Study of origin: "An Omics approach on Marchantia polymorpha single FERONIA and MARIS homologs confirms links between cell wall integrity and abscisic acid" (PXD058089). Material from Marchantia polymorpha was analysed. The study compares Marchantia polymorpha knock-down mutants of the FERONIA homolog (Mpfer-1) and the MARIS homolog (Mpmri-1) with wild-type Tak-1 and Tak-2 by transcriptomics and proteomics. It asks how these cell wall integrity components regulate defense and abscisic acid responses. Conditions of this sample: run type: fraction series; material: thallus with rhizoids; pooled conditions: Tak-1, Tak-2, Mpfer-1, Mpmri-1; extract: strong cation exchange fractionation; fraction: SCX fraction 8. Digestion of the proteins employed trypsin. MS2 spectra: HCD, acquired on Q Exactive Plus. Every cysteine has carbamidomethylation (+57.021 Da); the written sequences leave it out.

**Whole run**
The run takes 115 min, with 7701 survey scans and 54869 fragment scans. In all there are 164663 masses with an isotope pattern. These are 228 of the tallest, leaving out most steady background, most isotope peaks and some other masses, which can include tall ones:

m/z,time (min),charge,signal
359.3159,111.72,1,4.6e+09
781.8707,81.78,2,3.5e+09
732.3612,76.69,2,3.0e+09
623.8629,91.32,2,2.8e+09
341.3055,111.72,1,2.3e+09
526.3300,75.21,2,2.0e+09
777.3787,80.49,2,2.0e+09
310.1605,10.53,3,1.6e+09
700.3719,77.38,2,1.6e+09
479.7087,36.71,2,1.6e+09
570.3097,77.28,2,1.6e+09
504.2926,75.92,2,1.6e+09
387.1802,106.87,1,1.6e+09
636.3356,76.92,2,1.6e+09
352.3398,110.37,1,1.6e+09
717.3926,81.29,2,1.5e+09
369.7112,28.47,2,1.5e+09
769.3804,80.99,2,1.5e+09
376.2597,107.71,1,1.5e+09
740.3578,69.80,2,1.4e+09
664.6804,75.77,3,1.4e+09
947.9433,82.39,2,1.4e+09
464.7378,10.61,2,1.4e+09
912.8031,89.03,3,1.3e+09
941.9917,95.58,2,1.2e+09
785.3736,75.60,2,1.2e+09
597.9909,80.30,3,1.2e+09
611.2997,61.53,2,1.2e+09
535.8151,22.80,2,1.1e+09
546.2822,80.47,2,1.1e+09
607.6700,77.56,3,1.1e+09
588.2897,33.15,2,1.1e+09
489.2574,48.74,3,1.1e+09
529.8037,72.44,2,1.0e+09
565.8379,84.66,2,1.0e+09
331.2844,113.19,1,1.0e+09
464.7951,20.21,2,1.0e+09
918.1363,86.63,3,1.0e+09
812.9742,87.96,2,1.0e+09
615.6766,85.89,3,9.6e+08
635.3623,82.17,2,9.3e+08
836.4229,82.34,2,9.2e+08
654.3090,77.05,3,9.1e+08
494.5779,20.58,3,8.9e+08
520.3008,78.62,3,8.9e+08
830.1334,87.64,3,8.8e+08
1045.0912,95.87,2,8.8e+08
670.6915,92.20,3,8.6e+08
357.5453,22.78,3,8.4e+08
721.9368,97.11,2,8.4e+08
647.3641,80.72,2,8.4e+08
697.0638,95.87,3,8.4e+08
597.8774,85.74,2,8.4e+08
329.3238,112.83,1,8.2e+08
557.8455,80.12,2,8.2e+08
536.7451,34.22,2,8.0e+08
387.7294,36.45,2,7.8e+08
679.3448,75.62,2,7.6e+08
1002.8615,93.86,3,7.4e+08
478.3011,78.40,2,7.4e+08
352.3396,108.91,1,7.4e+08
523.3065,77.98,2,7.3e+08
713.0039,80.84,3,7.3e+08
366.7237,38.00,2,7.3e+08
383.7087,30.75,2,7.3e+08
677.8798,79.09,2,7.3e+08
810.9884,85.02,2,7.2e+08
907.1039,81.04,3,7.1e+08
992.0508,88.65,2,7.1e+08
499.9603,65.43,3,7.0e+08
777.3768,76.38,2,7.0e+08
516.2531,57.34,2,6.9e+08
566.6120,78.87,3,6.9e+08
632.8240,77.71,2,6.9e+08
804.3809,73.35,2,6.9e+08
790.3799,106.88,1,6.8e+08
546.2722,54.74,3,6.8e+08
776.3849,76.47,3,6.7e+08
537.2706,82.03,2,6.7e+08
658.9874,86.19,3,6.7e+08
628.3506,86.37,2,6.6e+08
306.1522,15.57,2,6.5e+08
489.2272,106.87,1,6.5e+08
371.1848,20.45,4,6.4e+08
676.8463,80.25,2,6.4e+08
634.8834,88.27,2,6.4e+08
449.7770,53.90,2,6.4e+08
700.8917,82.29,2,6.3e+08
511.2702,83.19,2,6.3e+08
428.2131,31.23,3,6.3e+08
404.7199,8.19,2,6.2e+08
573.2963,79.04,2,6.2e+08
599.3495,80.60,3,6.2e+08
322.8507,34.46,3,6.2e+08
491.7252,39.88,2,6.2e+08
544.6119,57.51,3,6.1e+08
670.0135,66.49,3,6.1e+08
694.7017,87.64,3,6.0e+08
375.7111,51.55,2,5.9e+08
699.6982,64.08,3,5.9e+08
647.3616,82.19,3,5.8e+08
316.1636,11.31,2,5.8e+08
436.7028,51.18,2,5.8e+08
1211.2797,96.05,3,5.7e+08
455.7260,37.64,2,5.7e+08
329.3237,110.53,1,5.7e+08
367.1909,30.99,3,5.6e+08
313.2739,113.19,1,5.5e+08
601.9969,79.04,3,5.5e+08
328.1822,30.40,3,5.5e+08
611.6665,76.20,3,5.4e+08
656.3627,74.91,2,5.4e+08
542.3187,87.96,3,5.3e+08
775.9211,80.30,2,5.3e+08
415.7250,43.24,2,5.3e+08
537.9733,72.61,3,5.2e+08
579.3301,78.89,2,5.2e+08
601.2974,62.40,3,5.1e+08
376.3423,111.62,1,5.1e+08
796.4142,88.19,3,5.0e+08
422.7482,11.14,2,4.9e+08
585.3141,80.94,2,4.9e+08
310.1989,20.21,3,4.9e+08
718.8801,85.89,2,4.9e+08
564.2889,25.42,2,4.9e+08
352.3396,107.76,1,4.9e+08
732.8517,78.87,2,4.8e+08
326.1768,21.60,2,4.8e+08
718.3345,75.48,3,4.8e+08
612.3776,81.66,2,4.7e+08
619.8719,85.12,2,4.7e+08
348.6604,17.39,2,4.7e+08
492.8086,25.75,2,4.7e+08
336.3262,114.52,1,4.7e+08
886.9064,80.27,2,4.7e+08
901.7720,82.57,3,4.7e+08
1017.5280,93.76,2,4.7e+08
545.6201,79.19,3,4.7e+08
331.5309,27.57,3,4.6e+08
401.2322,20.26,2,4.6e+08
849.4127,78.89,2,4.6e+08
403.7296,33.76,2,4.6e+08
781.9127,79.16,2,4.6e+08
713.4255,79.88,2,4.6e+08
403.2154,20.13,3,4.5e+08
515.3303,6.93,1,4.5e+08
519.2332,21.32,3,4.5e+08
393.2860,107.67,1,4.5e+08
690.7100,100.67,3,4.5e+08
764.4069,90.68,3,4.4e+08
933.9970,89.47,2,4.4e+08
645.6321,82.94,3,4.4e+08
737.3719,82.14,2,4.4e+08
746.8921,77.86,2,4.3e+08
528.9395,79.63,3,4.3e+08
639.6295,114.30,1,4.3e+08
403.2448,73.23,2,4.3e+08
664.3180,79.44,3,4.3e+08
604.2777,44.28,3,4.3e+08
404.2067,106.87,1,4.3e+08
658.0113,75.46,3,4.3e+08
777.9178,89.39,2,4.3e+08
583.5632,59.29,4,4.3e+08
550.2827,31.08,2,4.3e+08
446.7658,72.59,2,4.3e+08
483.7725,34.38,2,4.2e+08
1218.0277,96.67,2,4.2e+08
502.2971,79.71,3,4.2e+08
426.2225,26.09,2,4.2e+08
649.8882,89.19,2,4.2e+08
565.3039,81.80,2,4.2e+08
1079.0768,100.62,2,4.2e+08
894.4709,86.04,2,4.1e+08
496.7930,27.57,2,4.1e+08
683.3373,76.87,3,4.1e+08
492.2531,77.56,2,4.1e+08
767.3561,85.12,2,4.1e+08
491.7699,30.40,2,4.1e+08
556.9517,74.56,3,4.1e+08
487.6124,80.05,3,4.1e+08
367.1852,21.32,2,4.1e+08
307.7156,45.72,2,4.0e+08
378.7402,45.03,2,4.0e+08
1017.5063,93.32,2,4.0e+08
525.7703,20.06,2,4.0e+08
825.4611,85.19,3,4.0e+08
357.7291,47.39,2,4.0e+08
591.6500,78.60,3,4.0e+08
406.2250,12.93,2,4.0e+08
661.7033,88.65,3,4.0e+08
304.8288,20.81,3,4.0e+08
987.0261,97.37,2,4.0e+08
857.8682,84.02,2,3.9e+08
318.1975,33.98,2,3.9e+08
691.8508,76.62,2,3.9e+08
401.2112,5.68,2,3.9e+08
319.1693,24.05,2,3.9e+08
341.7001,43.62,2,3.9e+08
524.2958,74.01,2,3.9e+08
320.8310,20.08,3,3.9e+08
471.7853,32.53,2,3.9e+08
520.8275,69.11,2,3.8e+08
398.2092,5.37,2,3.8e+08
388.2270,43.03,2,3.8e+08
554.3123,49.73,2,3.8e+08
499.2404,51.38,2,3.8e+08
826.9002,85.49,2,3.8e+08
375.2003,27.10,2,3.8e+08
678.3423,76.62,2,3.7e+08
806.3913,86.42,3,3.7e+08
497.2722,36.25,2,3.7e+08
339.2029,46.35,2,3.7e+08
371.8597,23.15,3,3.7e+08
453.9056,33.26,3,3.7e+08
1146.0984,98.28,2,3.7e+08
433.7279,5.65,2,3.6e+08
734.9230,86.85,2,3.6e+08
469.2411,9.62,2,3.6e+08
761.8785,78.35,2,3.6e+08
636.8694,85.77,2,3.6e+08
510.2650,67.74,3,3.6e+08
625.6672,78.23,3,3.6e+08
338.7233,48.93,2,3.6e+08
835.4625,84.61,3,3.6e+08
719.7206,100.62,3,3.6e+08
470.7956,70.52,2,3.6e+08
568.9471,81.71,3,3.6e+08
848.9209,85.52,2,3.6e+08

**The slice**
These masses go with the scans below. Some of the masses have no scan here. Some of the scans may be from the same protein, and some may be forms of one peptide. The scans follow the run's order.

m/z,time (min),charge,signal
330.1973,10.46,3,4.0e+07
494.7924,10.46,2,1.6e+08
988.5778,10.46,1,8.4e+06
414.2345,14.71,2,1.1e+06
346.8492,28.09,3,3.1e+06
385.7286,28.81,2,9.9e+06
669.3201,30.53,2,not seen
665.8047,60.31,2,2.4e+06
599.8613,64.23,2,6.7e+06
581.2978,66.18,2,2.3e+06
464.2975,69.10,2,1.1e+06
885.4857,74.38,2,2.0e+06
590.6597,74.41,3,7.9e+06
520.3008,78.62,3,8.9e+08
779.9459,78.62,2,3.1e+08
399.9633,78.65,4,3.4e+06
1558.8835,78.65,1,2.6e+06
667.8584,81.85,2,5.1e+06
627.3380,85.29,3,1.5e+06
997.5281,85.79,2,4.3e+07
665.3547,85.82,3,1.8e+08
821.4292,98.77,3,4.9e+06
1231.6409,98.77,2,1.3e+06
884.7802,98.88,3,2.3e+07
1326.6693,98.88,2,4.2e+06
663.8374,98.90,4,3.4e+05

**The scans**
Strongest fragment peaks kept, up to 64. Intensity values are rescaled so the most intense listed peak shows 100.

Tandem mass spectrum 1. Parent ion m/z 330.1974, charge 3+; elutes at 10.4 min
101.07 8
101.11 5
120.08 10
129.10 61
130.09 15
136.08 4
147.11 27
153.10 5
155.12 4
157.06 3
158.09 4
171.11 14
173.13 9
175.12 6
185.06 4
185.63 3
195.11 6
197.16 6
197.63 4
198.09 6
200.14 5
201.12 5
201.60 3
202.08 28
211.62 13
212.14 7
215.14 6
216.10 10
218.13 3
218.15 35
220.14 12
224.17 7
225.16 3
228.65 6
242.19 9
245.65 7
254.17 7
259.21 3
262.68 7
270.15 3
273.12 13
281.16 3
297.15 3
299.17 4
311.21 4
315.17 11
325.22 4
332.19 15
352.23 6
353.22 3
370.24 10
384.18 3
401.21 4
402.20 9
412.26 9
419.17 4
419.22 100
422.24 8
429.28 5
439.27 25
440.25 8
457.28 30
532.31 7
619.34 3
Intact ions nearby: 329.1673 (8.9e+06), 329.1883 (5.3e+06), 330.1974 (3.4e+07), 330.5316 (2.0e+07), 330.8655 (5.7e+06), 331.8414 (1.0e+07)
Proposed sequence: KIQSLSNAK - 99%
Identified fragments: 101.07 [Imm-Q], 101.11 [a1], 129.10 [y1-H2O], 130.09 [y1-NH3], 147.11 [y1], 185.63 [b3(2+)], 198.09 [int QS-H2O], 200.14 [y2-H2O], 201.12 [y2-NH3], 201.60 [y4-NH3(2+)], 202.08 [int SN], 216.10 [int QS], 218.15 [y2], 220.14 [b4-H2O(2+)], 224.17 [b2-H2O], 225.16 [b2-NH3], 242.19 [b2], 273.12 [int SNA], 315.17 [y3-NH3], 332.19 [y3], 352.23 [b3-H2O], 353.22 [b3-NH3], 370.24 [b3], 401.21 [y4-H2O], 402.20 [y4-NH3], 419.22 [y4], 429.28 [a4], 439.27 [b4-H2O], 440.25 [b4-NH3], 457.28 [b4], 532.31 [y5], 619.34 [y6]

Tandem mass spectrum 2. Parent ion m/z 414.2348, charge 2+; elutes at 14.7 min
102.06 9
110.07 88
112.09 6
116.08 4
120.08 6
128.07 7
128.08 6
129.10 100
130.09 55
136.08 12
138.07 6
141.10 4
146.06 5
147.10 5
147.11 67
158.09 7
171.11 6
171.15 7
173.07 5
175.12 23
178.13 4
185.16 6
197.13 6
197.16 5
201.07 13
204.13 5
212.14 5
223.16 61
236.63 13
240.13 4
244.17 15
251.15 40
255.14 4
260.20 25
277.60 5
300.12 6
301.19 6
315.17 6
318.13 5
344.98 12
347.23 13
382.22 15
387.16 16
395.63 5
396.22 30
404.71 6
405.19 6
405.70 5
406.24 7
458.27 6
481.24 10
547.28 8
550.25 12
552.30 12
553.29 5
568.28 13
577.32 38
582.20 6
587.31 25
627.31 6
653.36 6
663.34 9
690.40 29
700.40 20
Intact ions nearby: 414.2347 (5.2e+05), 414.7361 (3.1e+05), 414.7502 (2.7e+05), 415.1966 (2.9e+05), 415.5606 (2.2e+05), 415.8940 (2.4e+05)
Proposed sequence: HITESLK - 99%
Identified fragments: 102.06 [Imm-E], 110.07 [Imm-H], 129.10 [y1-H2O], 130.09 [y1-NH3], 147.11 [y1], 223.16 [a2], 251.15 [b2], 260.20 [y2], 300.12 [int TES-H2O], 318.13 [int TES], 347.23 [y3], 481.24 [b4], 568.28 [b5], 577.32 [y5], 690.40 [y6]

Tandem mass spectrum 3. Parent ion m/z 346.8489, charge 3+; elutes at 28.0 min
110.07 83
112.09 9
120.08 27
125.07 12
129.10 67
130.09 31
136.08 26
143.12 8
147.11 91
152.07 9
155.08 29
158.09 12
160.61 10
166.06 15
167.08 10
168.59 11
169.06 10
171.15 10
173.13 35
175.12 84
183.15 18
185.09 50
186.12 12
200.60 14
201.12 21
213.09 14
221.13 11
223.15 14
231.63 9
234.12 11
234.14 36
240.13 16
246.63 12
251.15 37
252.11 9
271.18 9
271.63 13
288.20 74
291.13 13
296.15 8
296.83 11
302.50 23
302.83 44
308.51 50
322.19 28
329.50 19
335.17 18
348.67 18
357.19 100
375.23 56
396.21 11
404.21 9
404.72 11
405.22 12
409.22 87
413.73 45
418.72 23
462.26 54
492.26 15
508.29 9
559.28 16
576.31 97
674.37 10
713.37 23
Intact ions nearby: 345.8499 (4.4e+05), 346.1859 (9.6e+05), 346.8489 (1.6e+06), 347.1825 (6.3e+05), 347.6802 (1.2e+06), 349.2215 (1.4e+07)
Proposed sequence: DPLHNSSLR - 99%
Identified fragments: 110.07 [Imm-H], 112.09 [Imm-R-NH3], 158.09 [y1-NH3], 173.13 [int SL-CO], 175.12 [y1], 185.09 [a2], 201.12 [int SL], 213.09 [b2], 223.15 [int LH-CO], 251.15 [int LH], 252.11 [int HN], 271.18 [y2-NH3], 288.20 [y2], 308.51 [y8(3+)], 348.67 [y6-NH3(2+)], 357.19 [y6(2+)], 375.23 [y3], 404.72 [y7-H2O(2+)], 405.22 [y7-NH3(2+)], 413.73 [y7(2+)], 462.26 [y4], 559.28 [y5-NH3], 576.31 [y5], 713.37 [y6]

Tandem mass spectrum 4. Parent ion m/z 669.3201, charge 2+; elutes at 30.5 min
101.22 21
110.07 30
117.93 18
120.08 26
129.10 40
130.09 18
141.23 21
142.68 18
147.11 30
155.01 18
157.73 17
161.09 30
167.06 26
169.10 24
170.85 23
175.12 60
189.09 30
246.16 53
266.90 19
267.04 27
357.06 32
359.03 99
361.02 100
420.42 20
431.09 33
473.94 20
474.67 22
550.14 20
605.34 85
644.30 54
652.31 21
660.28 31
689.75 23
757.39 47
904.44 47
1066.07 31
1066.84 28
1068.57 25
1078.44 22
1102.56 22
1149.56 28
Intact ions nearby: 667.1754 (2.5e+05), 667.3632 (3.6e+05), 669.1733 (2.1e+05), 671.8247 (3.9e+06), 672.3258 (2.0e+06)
Proposed sequence: TSSGTFLSASHDK - 90%
Identified fragments: 110.07 [Imm-H], 120.08 [Imm-F], 129.10 [y1-H2O], 130.09 [y1-NH3], 147.11 [y1], 161.09 [a2], 189.09 [b2], 644.30 [y6], 757.39 [y7], 904.44 [y8], 1149.56 [y11]

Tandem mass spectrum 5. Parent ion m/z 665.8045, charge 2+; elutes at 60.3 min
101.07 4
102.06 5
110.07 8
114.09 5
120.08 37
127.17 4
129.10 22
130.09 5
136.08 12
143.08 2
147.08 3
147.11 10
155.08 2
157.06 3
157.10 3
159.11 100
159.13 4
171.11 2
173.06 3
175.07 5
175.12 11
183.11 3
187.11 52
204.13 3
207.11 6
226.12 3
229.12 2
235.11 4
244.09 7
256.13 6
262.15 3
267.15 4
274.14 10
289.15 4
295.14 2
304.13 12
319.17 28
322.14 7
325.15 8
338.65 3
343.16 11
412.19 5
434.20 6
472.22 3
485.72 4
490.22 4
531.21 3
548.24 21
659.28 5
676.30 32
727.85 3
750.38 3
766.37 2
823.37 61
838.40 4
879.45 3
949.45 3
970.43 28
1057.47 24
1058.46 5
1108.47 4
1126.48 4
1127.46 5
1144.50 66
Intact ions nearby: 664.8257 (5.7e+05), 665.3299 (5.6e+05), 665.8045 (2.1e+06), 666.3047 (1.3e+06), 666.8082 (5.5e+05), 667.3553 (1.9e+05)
Proposed sequence: SVSSFFQNDGSR - 99%
Identified fragments: 101.07 [Imm-Q], 120.08 [Imm-F], 147.08 [int SS-CO], 157.06 [int SS-H2O], 159.11 [a2], 173.06 [int DG], 175.07 [int SS], 175.12 [y1], 187.11 [b2], 207.11 [int SF-CO], 235.11 [int SF], 256.13 [b3-H2O], 262.15 [y2], 267.15 [int FF-CO], 274.14 [b3], 295.14 [int FF], 304.13 [int SSF-H2O], 319.17 [y3], 322.14 [int SSF], 338.65 [y6(2+)], 343.16 [b4-H2O], 412.19 [y7(2+)], 434.20 [y4], 485.72 [y8(2+)], 490.22 [b5-H2O], 531.21 [y5-NH3], 548.24 [y5], 659.28 [y6-NH3], 676.30 [y6], 823.37 [y7], 970.43 [y8], 1057.47 [y9], 1126.48 [y10-H2O], 1127.46 [y10-NH3], 1144.50 [y10]

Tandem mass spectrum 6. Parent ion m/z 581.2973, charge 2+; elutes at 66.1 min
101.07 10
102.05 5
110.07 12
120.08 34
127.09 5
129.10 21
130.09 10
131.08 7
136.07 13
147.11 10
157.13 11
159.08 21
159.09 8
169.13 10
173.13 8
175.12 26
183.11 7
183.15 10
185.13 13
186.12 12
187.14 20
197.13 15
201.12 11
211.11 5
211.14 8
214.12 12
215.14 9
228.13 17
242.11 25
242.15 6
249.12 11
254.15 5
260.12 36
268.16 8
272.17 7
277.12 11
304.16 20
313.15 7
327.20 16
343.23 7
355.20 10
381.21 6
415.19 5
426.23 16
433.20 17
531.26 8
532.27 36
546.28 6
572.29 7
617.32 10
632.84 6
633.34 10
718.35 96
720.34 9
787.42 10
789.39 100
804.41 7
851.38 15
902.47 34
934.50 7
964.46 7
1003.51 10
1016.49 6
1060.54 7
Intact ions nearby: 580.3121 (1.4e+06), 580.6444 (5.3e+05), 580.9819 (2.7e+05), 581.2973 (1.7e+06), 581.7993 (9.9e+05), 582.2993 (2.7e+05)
Proposed sequence: TGTLAWVEER - 99%
Identified fragments: 102.05 [Imm-E], 131.08 [a2], 157.13 [int LA-CO], 159.08 [b2], 159.09 [Imm-W], 175.12 [y1], 185.13 [int LA], 187.14 [int TL-CO], 197.13 [int TL-H2O], 215.14 [int TL], 242.11 [b3-H2O], 260.12 [b3], 304.16 [y2], 355.20 [b4-H2O], 415.19 [y3-H2O], 426.23 [b5-H2O], 433.20 [y3], 532.27 [y4], 572.29 [precursor-H2O(2+)], 718.35 [y5], 789.39 [y6], 902.47 [y7], 1003.51 [y8], 1060.54 [y9]

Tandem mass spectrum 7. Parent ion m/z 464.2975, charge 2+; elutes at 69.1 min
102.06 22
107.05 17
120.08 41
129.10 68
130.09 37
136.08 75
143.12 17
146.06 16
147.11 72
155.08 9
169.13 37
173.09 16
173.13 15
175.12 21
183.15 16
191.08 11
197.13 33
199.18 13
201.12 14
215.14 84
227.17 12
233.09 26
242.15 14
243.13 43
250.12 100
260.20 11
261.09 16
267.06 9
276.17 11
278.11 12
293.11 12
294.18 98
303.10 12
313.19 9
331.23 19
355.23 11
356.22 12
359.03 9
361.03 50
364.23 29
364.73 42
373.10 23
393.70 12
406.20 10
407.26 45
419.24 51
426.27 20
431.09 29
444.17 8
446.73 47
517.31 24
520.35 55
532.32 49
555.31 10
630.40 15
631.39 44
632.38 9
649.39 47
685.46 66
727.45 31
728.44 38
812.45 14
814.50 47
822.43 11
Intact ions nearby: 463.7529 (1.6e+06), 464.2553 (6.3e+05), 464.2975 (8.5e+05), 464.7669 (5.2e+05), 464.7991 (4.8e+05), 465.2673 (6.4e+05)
Proposed sequence: IEGALLAIK - 99%
Identified fragments: 102.06 [Imm-E], 129.10 [y1-H2O], 130.09 [y1-NH3], 147.11 [y1], 215.14 [a2], 243.13 [b2], 260.20 [y2], 331.23 [y3], 685.46 [y7], 814.50 [y8]

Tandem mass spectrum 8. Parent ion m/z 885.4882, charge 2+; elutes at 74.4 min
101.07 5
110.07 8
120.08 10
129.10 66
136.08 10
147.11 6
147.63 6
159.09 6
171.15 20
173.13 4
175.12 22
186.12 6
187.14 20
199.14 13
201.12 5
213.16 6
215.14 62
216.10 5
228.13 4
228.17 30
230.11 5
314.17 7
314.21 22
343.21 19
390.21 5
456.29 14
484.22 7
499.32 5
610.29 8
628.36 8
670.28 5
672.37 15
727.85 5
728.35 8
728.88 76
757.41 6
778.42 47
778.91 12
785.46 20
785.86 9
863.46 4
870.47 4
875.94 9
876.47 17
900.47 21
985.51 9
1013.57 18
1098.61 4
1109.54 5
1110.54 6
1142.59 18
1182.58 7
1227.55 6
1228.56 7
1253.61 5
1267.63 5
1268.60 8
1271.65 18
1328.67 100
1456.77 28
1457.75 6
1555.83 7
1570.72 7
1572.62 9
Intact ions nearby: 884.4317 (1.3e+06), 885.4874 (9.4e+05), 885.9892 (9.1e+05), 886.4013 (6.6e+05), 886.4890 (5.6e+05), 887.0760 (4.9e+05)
Proposed sequence: TLVKGEELDISELPAR - 99%
Identified fragments: 173.13 [int IS-CO], 175.12 [y1], 186.12 [int KG], 187.14 [a2], 201.12 [int IS], 213.16 [int LV], 215.14 [b2], 228.17 [int VK], 314.21 [b3], 343.21 [y3], 456.29 [y4], 499.32 [b5], 628.36 [b6], 672.37 [y6], 728.88 [y13(2+)], 757.41 [b7], 778.42 [y14(2+)], 785.46 [y7], 876.47 [precursor-H2O(2+)], 900.47 [y8], 985.51 [b9], 1013.57 [y9], 1098.61 [b10], 1142.59 [y10], 1271.65 [y11], 1328.67 [y12], 1456.77 [y13], 1555.83 [y14]

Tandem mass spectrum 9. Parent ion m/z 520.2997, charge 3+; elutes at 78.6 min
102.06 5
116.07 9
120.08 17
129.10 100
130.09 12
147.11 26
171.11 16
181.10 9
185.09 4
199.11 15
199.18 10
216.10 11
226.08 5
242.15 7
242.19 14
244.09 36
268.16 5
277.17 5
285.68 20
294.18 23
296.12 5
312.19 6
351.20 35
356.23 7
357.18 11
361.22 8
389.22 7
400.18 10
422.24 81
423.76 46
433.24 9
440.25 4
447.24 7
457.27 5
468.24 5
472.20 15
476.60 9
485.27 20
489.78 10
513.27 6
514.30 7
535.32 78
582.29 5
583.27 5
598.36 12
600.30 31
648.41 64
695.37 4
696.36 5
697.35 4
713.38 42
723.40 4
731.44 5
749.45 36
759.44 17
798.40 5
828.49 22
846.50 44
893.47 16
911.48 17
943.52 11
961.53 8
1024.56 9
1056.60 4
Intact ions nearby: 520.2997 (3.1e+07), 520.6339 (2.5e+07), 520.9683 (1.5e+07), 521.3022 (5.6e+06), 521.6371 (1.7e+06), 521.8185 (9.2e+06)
Proposed sequence: IKNEIDPTLIAGFK - 99%
Identified fragments: 102.06 [Imm-E], 120.08 [Imm-F], 129.10 [y1-H2O], 130.09 [y1-NH3], 147.11 [y1], 171.11 [int PT-CO], 181.10 [int PT-H2O], 199.11 [int PT], 216.10 [int NE-CO], 226.08 [int NE-H2O], 242.15 [int IAG], 242.19 [b2], 244.09 [int NE], 268.16 [y5(2+)], 294.18 [y2], 312.19 [int PTL], 351.20 [y3], 356.23 [b3], 357.18 [int NEI], 389.22 [int IAGF], 422.24 [y4], 423.76 [y8(2+)], 447.24 [b8-H2O(2+)], 457.27 [a4], 468.24 [b4-NH3], 472.20 [int NEID], 485.27 [b4], 514.30 [precursor-H2O(3+)], 535.32 [y5], 598.36 [b5], 648.41 [y6], 695.37 [b6-H2O], 696.36 [b6-NH3], 713.38 [b6], 723.40 [y13(2+)], 731.44 [y7-H2O], 749.45 [y7], 828.49 [y8-H2O], 846.50 [y8], 893.47 [b8-H2O], 911.48 [b8], 943.52 [y9-H2O], 961.53 [y9], 1024.56 [b9], 1056.60 [y10-H2O]

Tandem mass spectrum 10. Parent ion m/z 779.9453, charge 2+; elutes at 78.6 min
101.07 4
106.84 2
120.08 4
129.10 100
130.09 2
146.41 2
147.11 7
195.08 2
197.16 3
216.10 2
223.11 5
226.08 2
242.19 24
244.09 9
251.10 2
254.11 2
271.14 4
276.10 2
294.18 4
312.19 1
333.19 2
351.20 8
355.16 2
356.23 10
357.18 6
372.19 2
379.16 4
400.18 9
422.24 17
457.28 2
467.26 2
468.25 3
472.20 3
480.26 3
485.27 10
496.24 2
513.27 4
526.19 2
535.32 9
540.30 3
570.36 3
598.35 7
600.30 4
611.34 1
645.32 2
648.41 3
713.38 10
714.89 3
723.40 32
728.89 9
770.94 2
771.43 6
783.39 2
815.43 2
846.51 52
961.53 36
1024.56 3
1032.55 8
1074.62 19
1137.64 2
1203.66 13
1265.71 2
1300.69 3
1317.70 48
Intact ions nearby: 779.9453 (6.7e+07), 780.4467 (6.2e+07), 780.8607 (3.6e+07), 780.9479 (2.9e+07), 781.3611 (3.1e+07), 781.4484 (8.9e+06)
The same neutral mass as scan 9, at another charge and at about the same time. The peaks in common include scan 9's y2, y3, y4, y5, y6, y8, y9 and y13(2+).
Proposed sequence: IKNEIDPTLIAGFK - 99%
Identified fragments: 120.08 [Imm-F], 129.10 [y1-H2O], 130.09 [y1-NH3], 147.11 [y1], 216.10 [int NE-CO], 226.08 [int NE-H2O], 242.19 [b2], 244.09 [int NE], 294.18 [y2], 312.19 [int PTL], 351.20 [y3], 356.23 [b3], 357.18 [int NEI], 372.19 [int KNE], 422.24 [y4], 457.28 [a4], 467.26 [b4-H2O], 468.25 [b4-NH3], 472.20 [int NEID], 485.27 [b4], 535.32 [y5], 570.36 [a5], 598.35 [b5], 648.41 [y6], 713.38 [b6], 714.89 [y13-NH3(2+)], 723.40 [y13(2+)], 770.94 [precursor-H2O(2+)], 771.43 [precursor-NH3(2+)], 846.51 [y8], 961.53 [y9], 1024.56 [b9], 1074.62 [y10], 1137.64 [b10], 1203.66 [y11], 1265.71 [b12], 1317.70 [y12]
Probable second peptide in the scan: SYQM(ox)PEQVVFWK/2 at m/z 779.37, with 251.10 [b2], 333.19 [y2], 379.16 [b3], 480.26 [y3], 526.19 [b4], 1032.55 [y8]

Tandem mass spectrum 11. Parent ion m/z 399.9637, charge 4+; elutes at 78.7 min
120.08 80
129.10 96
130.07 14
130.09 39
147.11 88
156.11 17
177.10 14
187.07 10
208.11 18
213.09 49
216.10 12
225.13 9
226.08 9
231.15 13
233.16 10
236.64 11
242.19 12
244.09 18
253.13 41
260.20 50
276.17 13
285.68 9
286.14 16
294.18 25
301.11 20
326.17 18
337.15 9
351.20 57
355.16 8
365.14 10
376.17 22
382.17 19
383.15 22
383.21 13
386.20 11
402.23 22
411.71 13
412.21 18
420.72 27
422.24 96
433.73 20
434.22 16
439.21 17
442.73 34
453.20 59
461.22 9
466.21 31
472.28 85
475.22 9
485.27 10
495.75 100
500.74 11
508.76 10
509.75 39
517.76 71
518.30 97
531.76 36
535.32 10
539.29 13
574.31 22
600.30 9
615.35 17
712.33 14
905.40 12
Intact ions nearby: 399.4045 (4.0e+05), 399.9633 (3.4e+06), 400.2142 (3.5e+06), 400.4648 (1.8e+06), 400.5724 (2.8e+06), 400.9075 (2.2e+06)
Against scan 9, this peptide measures about 37.95 Da heavier. Shared peaks include scan 9's b2, b4, y1, y2, y3, y4 and y5.
Proposed sequence: IKNEIDPTLIAGFK plus a calcium ion in place of two protons (+37.947 Da), site not determined - 90%
Identified fragments: 120.08 [Imm-F], 129.10 [y1-H2O], 130.09 [y1-NH3], 147.11 [y1], 242.19 [b2], 276.17 [y2-H2O], 294.18 [y2], 351.20 [y3], 376.17 [b6(2+)], 422.24 [y4], 466.21 [b8-H2O(2+)], 475.22 [b8(2+)], 485.27 [b4], 518.30 [y5-NH3], 531.76 [b9(2+)], 535.32 [y5]

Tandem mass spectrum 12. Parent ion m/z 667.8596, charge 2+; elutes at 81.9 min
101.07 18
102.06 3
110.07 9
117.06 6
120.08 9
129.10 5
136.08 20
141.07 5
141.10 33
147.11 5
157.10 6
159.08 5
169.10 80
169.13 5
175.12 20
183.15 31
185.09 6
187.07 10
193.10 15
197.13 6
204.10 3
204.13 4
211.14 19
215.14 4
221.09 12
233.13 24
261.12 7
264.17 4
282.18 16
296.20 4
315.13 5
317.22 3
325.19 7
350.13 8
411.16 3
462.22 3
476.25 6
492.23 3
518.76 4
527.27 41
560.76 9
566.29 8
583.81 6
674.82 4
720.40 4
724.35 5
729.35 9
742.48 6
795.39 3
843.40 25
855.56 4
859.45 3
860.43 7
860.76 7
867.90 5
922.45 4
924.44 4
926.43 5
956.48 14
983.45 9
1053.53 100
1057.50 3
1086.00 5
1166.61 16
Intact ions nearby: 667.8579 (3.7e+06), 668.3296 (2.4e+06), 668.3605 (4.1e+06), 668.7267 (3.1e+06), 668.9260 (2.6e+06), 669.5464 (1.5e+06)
Proposed sequence: APLPLNYYLDR - 99%
Identified fragments: 136.08 [Imm-Y], 141.10 [a2], 169.10 [b2], 175.12 [y1], 183.15 [int PL-CO], 211.14 [int PL], 264.17 [b3-H2O], 282.18 [b3], 325.19 [int PLN], 518.76 [y8-NH3(2+)], 527.27 [y8(2+)], 566.29 [y4], 583.81 [y9(2+)], 729.35 [y5], 843.40 [y6], 956.48 [y7], 1053.53 [y8], 1166.61 [y9]
Probable second peptide in the scan: ADQPYPSPVVLGHEITGEVVEHGPHTDEATR/5 at m/z 668.33, with 187.07 [b2], 315.13 [b3], 476.25 [y4], 926.43 [y8], 983.45 [y9]

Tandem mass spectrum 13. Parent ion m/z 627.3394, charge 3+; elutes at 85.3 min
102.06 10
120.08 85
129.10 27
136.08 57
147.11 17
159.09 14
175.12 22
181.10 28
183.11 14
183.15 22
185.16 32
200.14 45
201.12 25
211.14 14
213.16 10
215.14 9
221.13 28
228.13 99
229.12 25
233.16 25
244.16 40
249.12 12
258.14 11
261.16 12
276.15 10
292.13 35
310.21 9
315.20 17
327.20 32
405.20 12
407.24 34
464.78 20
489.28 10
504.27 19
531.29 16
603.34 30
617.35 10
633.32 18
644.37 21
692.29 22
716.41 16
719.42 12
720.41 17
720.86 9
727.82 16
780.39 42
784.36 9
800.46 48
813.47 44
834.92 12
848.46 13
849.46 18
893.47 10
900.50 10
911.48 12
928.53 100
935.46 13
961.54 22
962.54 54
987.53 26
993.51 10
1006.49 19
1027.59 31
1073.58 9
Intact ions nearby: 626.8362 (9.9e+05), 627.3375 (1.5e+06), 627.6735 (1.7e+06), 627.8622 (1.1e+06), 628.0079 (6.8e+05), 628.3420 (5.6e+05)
Proposed sequence: KEVFEFLSSPIVVEEK - 99%
Identified fragments: 102.06 [Imm-E], 120.08 [Imm-F], 129.10 [y1-H2O], 147.11 [y1], 258.14 [b2], 276.15 [y2], 310.21 [int PIV], 407.24 [y7(2+)], 504.27 [y4], 603.34 [y5], 633.32 [b5], 716.41 [y6], 780.39 [b6], 813.47 [y7], 893.47 [b7], 900.50 [y8], 987.53 [y9]

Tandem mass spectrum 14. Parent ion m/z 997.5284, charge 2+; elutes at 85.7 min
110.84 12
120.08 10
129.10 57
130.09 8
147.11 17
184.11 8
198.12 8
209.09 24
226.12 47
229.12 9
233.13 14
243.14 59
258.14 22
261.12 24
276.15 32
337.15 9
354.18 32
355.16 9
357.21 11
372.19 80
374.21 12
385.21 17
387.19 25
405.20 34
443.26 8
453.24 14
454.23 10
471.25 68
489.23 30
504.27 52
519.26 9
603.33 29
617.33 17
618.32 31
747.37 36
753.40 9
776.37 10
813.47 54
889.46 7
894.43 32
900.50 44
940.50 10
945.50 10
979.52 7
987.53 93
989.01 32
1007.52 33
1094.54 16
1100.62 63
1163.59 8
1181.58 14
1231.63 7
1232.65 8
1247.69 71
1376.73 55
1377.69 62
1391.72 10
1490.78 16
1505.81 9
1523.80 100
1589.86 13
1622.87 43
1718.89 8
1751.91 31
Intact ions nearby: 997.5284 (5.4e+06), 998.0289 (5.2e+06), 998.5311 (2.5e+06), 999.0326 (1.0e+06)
Compared with scan 13, this peptide measures about 114.05 Da heavier. Shared peaks include that scan's y1, y2, y4, y5, y7, y8 and y9. Shifted by that mass: scan 13's b2 to 372.19 (b3 here), b5 to 747.37 (b6 here), b6 to 894.43 (b7 here), b7 to 1007.52 (b8 here).
Proposed sequence: NKEVFEFLSSPIVVEEK - 99%
Identified fragments: 120.08 [Imm-F], 129.10 [y1-H2O], 130.09 [y1-NH3], 147.11 [y1], 226.12 [b2-NH3], 229.12 [int EV], 243.14 [b2], 258.14 [y2-H2O], 276.15 [y2], 354.18 [b3-H2O], 355.16 [b3-NH3], 357.21 [int KEV], 372.19 [b3], 385.21 [int LSSP], 387.19 [y3-H2O], 405.20 [y3], 443.26 [a4], 453.24 [b4-H2O], 454.23 [b4-NH3], 471.25 [b4], 504.27 [y4], 603.33 [y5], 618.32 [b5], 747.37 [b6], 753.40 [y13-H2O(2+)], 813.47 [y7], 894.43 [b7], 900.50 [y8], 940.50 [y16(2+)], 979.52 [a8], 987.53 [y9], 989.01 [precursor-NH3(2+)], 1007.52 [b8], 1094.54 [b9], 1100.62 [y10], 1181.58 [b10], 1247.69 [y11], 1376.73 [y12], 1391.72 [b12], 1490.78 [b13], 1523.80 [y13], 1589.86 [b14], 1622.87 [y14], 1718.89 [b15], 1751.91 [y15]

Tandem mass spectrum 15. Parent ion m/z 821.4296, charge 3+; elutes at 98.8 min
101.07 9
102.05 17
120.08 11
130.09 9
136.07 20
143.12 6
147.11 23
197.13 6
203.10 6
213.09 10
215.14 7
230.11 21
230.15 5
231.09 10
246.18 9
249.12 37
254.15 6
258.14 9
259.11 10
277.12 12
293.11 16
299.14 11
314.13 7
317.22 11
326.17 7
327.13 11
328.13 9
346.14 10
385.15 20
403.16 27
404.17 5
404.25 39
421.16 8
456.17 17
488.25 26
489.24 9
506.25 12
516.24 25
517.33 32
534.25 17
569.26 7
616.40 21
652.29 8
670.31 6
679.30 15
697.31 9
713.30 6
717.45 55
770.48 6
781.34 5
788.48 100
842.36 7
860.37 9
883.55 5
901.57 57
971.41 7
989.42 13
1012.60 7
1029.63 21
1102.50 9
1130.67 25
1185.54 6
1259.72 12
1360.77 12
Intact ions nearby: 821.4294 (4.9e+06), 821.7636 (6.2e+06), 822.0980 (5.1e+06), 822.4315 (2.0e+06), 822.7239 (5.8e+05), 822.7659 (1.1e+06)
Proposed sequence: EFSGIYYELTETQLATVISAVK - 99%
Identified fragments: 101.07 [Imm-Q], 102.05 [a1], 120.08 [Imm-F], 130.09 [y1-NH3], 136.07 [Imm-Y], 147.11 [y1], 197.13 [int LT-H2O], 215.14 [int LT], 230.11 [int TQ], 246.18 [y2], 249.12 [a2], 258.14 [int SGI], 259.11 [b2-H2O], 277.12 [b2], 293.11 [int YE], 299.14 [int YY-CO], 317.22 [y3], 327.13 [int YY], 346.14 [b3-H2O], 403.16 [b4-H2O], 404.25 [y4], 456.17 [int YYE], 516.24 [b5-H2O], 517.33 [y5], 534.25 [b5], 569.26 [int IYYE], 616.40 [y6], 679.30 [b6-H2O], 697.31 [b6], 717.45 [y7], 770.48 [y8-H2O], 788.48 [y8], 842.36 [b7-H2O], 860.37 [b7], 883.55 [y9-H2O], 901.57 [y9], 971.41 [b8-H2O], 989.42 [b8], 1012.60 [y10-NH3], 1029.63 [y10], 1102.50 [b9], 1130.67 [y11], 1185.54 [b10-H2O], 1259.72 [y12], 1360.77 [y13]

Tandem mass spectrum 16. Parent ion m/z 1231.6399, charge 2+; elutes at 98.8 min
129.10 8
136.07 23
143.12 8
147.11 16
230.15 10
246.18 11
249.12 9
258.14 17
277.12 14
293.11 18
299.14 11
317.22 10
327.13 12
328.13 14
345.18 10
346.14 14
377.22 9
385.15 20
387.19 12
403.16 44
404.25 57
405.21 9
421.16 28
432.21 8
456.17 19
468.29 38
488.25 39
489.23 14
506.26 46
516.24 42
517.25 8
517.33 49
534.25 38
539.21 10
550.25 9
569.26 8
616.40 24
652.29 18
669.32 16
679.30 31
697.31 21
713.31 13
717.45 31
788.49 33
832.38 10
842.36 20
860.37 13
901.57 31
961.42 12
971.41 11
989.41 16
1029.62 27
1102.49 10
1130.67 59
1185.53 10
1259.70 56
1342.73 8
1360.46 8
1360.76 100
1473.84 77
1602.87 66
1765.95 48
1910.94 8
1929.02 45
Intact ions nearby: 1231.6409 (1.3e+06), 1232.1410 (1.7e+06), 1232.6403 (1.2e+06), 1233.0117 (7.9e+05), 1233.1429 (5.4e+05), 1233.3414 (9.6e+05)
Same neutral mass as scan 15, in a different charge state and at about the same time. The peaks in common include that scan's y6, y7, y8, y9, y10, y11, y12 and y13.
Proposed sequence: EFSGIYYELTETQLATVISAVK - 99%
Identified fragments: 129.10 [y1-H2O], 136.07 [Imm-Y], 147.11 [y1], 246.18 [y2], 249.12 [a2], 258.14 [int SGI], 277.12 [b2], 293.11 [int YE], 299.14 [int YY-CO], 317.22 [y3], 327.13 [int YY], 346.14 [b3-H2O], 403.16 [b4-H2O], 404.25 [y4], 405.21 [int FSGI], 421.16 [b4], 456.17 [int YYE], 506.26 [a5], 516.24 [b5-H2O], 517.33 [y5], 534.25 [b5], 569.26 [int IYYE], 616.40 [y6], 669.32 [a6], 679.30 [b6-H2O], 697.31 [b6], 717.45 [y7], 788.49 [y8], 832.38 [a7], 842.36 [b7-H2O], 860.37 [b7], 901.57 [y9], 971.41 [b8-H2O], 989.41 [b8], 1029.62 [y10], 1102.49 [b9], 1130.67 [y11], 1185.53 [b10-H2O], 1259.70 [y12], 1342.73 [y13-H2O], 1360.76 [y13], 1473.84 [y14], 1602.87 [y15], 1765.95 [y16], 1929.02 [y17]

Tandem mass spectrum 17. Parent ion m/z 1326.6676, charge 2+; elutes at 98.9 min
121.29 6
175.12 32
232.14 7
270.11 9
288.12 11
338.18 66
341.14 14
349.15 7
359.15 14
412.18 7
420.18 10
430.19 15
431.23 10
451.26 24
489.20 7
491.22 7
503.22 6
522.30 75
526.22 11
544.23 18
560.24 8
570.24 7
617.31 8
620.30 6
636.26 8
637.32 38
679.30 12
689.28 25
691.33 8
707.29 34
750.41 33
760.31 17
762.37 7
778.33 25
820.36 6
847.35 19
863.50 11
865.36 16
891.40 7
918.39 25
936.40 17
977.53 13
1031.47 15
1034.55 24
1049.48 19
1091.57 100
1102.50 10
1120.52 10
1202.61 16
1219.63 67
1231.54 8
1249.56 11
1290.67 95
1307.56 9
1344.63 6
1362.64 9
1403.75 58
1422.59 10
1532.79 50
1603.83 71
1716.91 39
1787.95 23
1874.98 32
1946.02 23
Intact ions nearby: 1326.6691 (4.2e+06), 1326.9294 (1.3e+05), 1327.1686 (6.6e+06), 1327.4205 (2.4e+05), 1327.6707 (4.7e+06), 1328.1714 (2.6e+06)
Proposed sequence: ADTAAGGYASALAELAQGGNILDAIYR - 99%
Identified fragments: 175.12 [y1], 270.11 [b3-H2O], 288.12 [b3], 338.18 [y2], 341.14 [b4-H2O], 349.15 [int AGGY], 359.15 [b4], 412.18 [b5-H2O], 430.19 [b5], 451.26 [y3], 522.30 [y4], 526.22 [b7-H2O], 544.23 [b7], 620.30 [y5-NH3], 637.32 [y5], 679.30 [a8], 689.28 [b8-H2O], 707.29 [b8], 760.31 [b9-H2O], 778.33 [b9], 847.35 [b10-H2O], 863.50 [y7], 865.36 [b10], 918.39 [b11-H2O], 936.40 [b11], 977.53 [y8], 1031.47 [b12-H2O], 1034.55 [y9], 1049.48 [b12], 1091.57 [y10], 1102.50 [b13-H2O], 1120.52 [b13], 1202.61 [y11-NH3], 1219.63 [y11], 1231.54 [b14-H2O], 1249.56 [b14], 1290.67 [y12], 1344.63 [b15-H2O], 1362.64 [b15], 1403.75 [y13], 1532.79 [y14], 1603.83 [y15], 1716.91 [y16], 1787.95 [y17], 1874.98 [y18], 1946.02 [y19]

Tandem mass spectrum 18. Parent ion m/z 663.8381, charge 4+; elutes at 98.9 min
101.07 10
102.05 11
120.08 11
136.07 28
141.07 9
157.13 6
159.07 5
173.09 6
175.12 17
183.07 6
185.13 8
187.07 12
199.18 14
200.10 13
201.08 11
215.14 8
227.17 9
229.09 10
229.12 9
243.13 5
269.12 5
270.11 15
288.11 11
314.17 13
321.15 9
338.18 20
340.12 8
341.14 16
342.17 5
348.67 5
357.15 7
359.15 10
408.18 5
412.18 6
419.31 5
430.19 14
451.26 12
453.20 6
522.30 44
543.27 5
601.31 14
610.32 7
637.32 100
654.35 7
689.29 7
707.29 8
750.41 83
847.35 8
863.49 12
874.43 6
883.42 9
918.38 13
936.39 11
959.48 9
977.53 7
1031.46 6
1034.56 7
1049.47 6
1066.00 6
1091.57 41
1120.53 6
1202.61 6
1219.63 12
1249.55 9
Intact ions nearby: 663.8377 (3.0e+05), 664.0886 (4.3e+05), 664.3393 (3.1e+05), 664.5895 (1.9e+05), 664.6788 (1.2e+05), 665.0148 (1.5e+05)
The same neutral mass as scan 17, at another charge and at about the same time. Recurring here: scan 17's y3, y4, y5, y7, y8, y9, y10 and y11.
Proposed sequence: ADTAAGGYASALAELAQGGNILDAIYR - 99%
Identified fragments: 101.07 [Imm-Q], 102.05 [Imm-E], 136.07 [Imm-Y], 157.13 [int AL-CO], 159.07 [a2], 173.09 [int TA], 175.12 [y1], 183.07 [int AE-H2O], 185.13 [int AL], 187.07 [b2], 199.18 [int IL-CO], 200.10 [int AQ], 201.08 [int AE], 215.14 [int EL-CO], 227.17 [int IL], 229.09 [int GGN], 229.12 [int LD], 243.13 [int EL], 270.11 [b3-H2O], 288.11 [b3], 314.17 [int LAE], 321.15 [y2-NH3], 338.18 [y2], 341.14 [b4-H2O], 342.17 [int GGNI], 357.15 [int QGGN], 359.15 [b4], 412.18 [b5-H2O], 430.19 [b5], 451.26 [y3], 522.30 [y4], 601.31 [y11-H2O(2+)], 610.32 [y11(2+)], 637.32 [y5], 689.29 [b8-H2O], 707.29 [b8], 750.41 [y6], 847.35 [b10-H2O], 863.49 [y7], 918.38 [b11-H2O], 936.39 [b11], 977.53 [y8], 1031.46 [b12-H2O], 1034.56 [y9], 1049.47 [b12], 1091.57 [y10], 1120.53 [b13], 1202.61 [y11-NH3], 1219.63 [y11], 1249.55 [b14]

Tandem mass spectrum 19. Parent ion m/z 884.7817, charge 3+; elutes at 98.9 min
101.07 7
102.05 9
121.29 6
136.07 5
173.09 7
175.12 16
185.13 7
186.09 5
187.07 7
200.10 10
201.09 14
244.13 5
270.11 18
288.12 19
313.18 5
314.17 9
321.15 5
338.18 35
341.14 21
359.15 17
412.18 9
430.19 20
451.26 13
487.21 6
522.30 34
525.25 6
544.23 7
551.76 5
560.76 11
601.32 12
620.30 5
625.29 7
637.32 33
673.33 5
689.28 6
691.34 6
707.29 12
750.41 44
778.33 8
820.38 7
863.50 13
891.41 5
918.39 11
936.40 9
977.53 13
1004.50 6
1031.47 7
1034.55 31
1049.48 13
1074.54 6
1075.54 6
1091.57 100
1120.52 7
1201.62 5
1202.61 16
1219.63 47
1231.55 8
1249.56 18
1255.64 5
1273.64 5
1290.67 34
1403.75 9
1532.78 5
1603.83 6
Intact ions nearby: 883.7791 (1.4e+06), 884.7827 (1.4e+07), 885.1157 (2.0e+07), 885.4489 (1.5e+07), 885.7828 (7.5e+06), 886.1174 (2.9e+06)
Same neutral mass as scan 18, in a different charge state and at about the same time. The peaks in common include scan 18's y4, y5, y6, y7, y8, y9, y10 and y11.
Proposed sequence: ADTAAGGYASALAELAQGGNILDAIYR - 99%
Identified fragments: 101.07 [Imm-Q], 102.05 [Imm-E], 136.07 [Imm-Y], 173.09 [int TA], 175.12 [y1], 185.13 [int AL], 186.09 [int QG], 187.07 [b2], 200.10 [int AQ], 201.09 [int AE], 244.13 [int TAA], 270.11 [b3-H2O], 288.12 [b3], 313.18 [int LAQ], 314.17 [int LAE], 321.15 [y2-NH3], 338.18 [y2], 341.14 [b4-H2O], 359.15 [b4], 412.18 [b5-H2O], 430.19 [b5], 451.26 [y3], 487.21 [b6], 522.30 [y4], 544.23 [b7], 601.32 [y11-H2O(2+)], 620.30 [y5-NH3], 637.32 [y5], 689.28 [b8-H2O], 707.29 [b8], 750.41 [y6], 778.33 [b9], 863.50 [y7], 918.39 [b11-H2O], 936.40 [b11], 977.53 [y8], 1031.47 [b12-H2O], 1034.55 [y9], 1049.48 [b12], 1074.54 [y10-NH3], 1075.54 [y10-NH3 M+1], 1091.57 [y10], 1120.52 [b13], 1201.62 [y11-H2O], 1202.61 [y11-NH3], 1219.63 [y11], 1231.55 [b14-H2O], 1249.56 [b14], 1273.64 [y12-NH3], 1290.67 [y12], 1403.75 [y13], 1603.83 [y15]

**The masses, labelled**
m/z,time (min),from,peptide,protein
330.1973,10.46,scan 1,KIQSLSNAK,"ATP synthase delta chain, chloroplastic (A0A176WST2)"
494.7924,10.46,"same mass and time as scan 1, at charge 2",KIQSLSNAK,"ATP synthase delta chain, chloroplastic (A0A176WST2)"
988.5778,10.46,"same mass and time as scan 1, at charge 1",KIQSLSNAK,"ATP synthase delta chain, chloroplastic (A0A176WST2)"
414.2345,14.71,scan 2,HITESLK,EKC/KEOPS complex subunit CGI121 (A0A176VE37)
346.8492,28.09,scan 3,DPLHNSSLR,Photolyase/cryptochrome alpha/beta domain-containing protein (A0A176W3P9)
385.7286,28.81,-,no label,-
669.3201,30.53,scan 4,TSSGTFLSASHDK,procollagen-proline 4-dioxygenase (A0A176WPW0)
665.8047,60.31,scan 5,SVSSFFQNDGSR,Uncharacterized protein (A0AAF6C062)
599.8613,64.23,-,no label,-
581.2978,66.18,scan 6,TGTLAWVEER,procollagen-proline 4-dioxygenase (A0A176WPW0)
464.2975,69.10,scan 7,IEGALLAIK,Uncharacterized protein (A0AAF6C062)
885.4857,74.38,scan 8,TLVKGEELDISELPAR,EKC/KEOPS complex subunit CGI121 (A0A176VE37)
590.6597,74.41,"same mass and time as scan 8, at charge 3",TLVKGEELDISELPAR,EKC/KEOPS complex subunit CGI121 (A0A176VE37)
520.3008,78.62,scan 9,IKNEIDPTLIAGFK,"ATP synthase delta chain, chloroplastic (A0A176WST2)"
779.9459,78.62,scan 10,IKNEIDPTLIAGFK,"ATP synthase delta chain, chloroplastic (A0A176WST2)"
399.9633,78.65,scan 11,"IKNEIDPTLIAGFK and a calcium ion in place of two protons (+37.947 Da), position not fixed by the fragments","ATP synthase delta chain, chloroplastic (A0A176WST2)"
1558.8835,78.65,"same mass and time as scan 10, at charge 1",IKNEIDPTLIAGFK,"ATP synthase delta chain, chloroplastic (A0A176WST2)"
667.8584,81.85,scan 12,APLPLNYYLDR,Photolyase/cryptochrome alpha/beta domain-containing protein (A0A176W3P9)
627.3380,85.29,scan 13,KEVFEFLSSPIVVEEK,"ATP synthase delta chain, chloroplastic (A0A176WST2)"
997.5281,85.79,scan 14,NKEVFEFLSSPIVVEEK,"ATP synthase delta chain, chloroplastic (A0A176WST2)"
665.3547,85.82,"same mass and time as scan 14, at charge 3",NKEVFEFLSSPIVVEEK,"ATP synthase delta chain, chloroplastic (A0A176WST2)"
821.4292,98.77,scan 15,EFSGIYYELTETQLATVISAVK,"ATP synthase delta chain, chloroplastic (A0A176WST2)"
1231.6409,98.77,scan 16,EFSGIYYELTETQLATVISAVK,"ATP synthase delta chain, chloroplastic (A0A176WST2)"
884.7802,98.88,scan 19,ADTAAGGYASALAELAQGGNILDAIYR,"ATP synthase delta chain, chloroplastic (A0A176WST2)"
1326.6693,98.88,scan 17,ADTAAGGYASALAELAQGGNILDAIYR,"ATP synthase delta chain, chloroplastic (A0A176WST2)"
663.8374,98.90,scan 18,ADTAAGGYASALAELAQGGNILDAIYR,"ATP synthase delta chain, chloroplastic (A0A176WST2)"

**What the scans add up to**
- Scans 1, 9, 10, 11, 13, 14, 15, 16, 17, 18 and 19: 6 peptides of ATP synthase delta chain, chloroplastic (AXG93_1356s1050, A0A176WST2). These scans cover residues 245-271, 282-298, 338-359, 371-379 and 383-396 of its 431 residues.
- Scans 2 and 8: 2 peptides of EKC/KEOPS complex subunit CGI121 (AXG93_2556s1080, A0A176VE37). These scans cover residues 88-94 and 122-137 of its 273 residues.
- Scans 3 and 12: 2 peptides of Photolyase/cryptochrome alpha/beta domain-containing protein (AXG93_473s1220, A0A176W3P9). These scans cover residues 602-612 and 625-633 of its 729 residues.
- Scans 4 and 6: 2 peptides of procollagen-proline 4-dioxygenase (AXG93_1054s1370, A0A176WPW0). These scans cover residues 172-194 of its 328 residues.
- Scans 5 and 7: 2 peptides of Uncharacterized protein (Mp_7g16010, A0AAF6C062). These scans cover residues 338-346 and 584-595 of its 661 residues.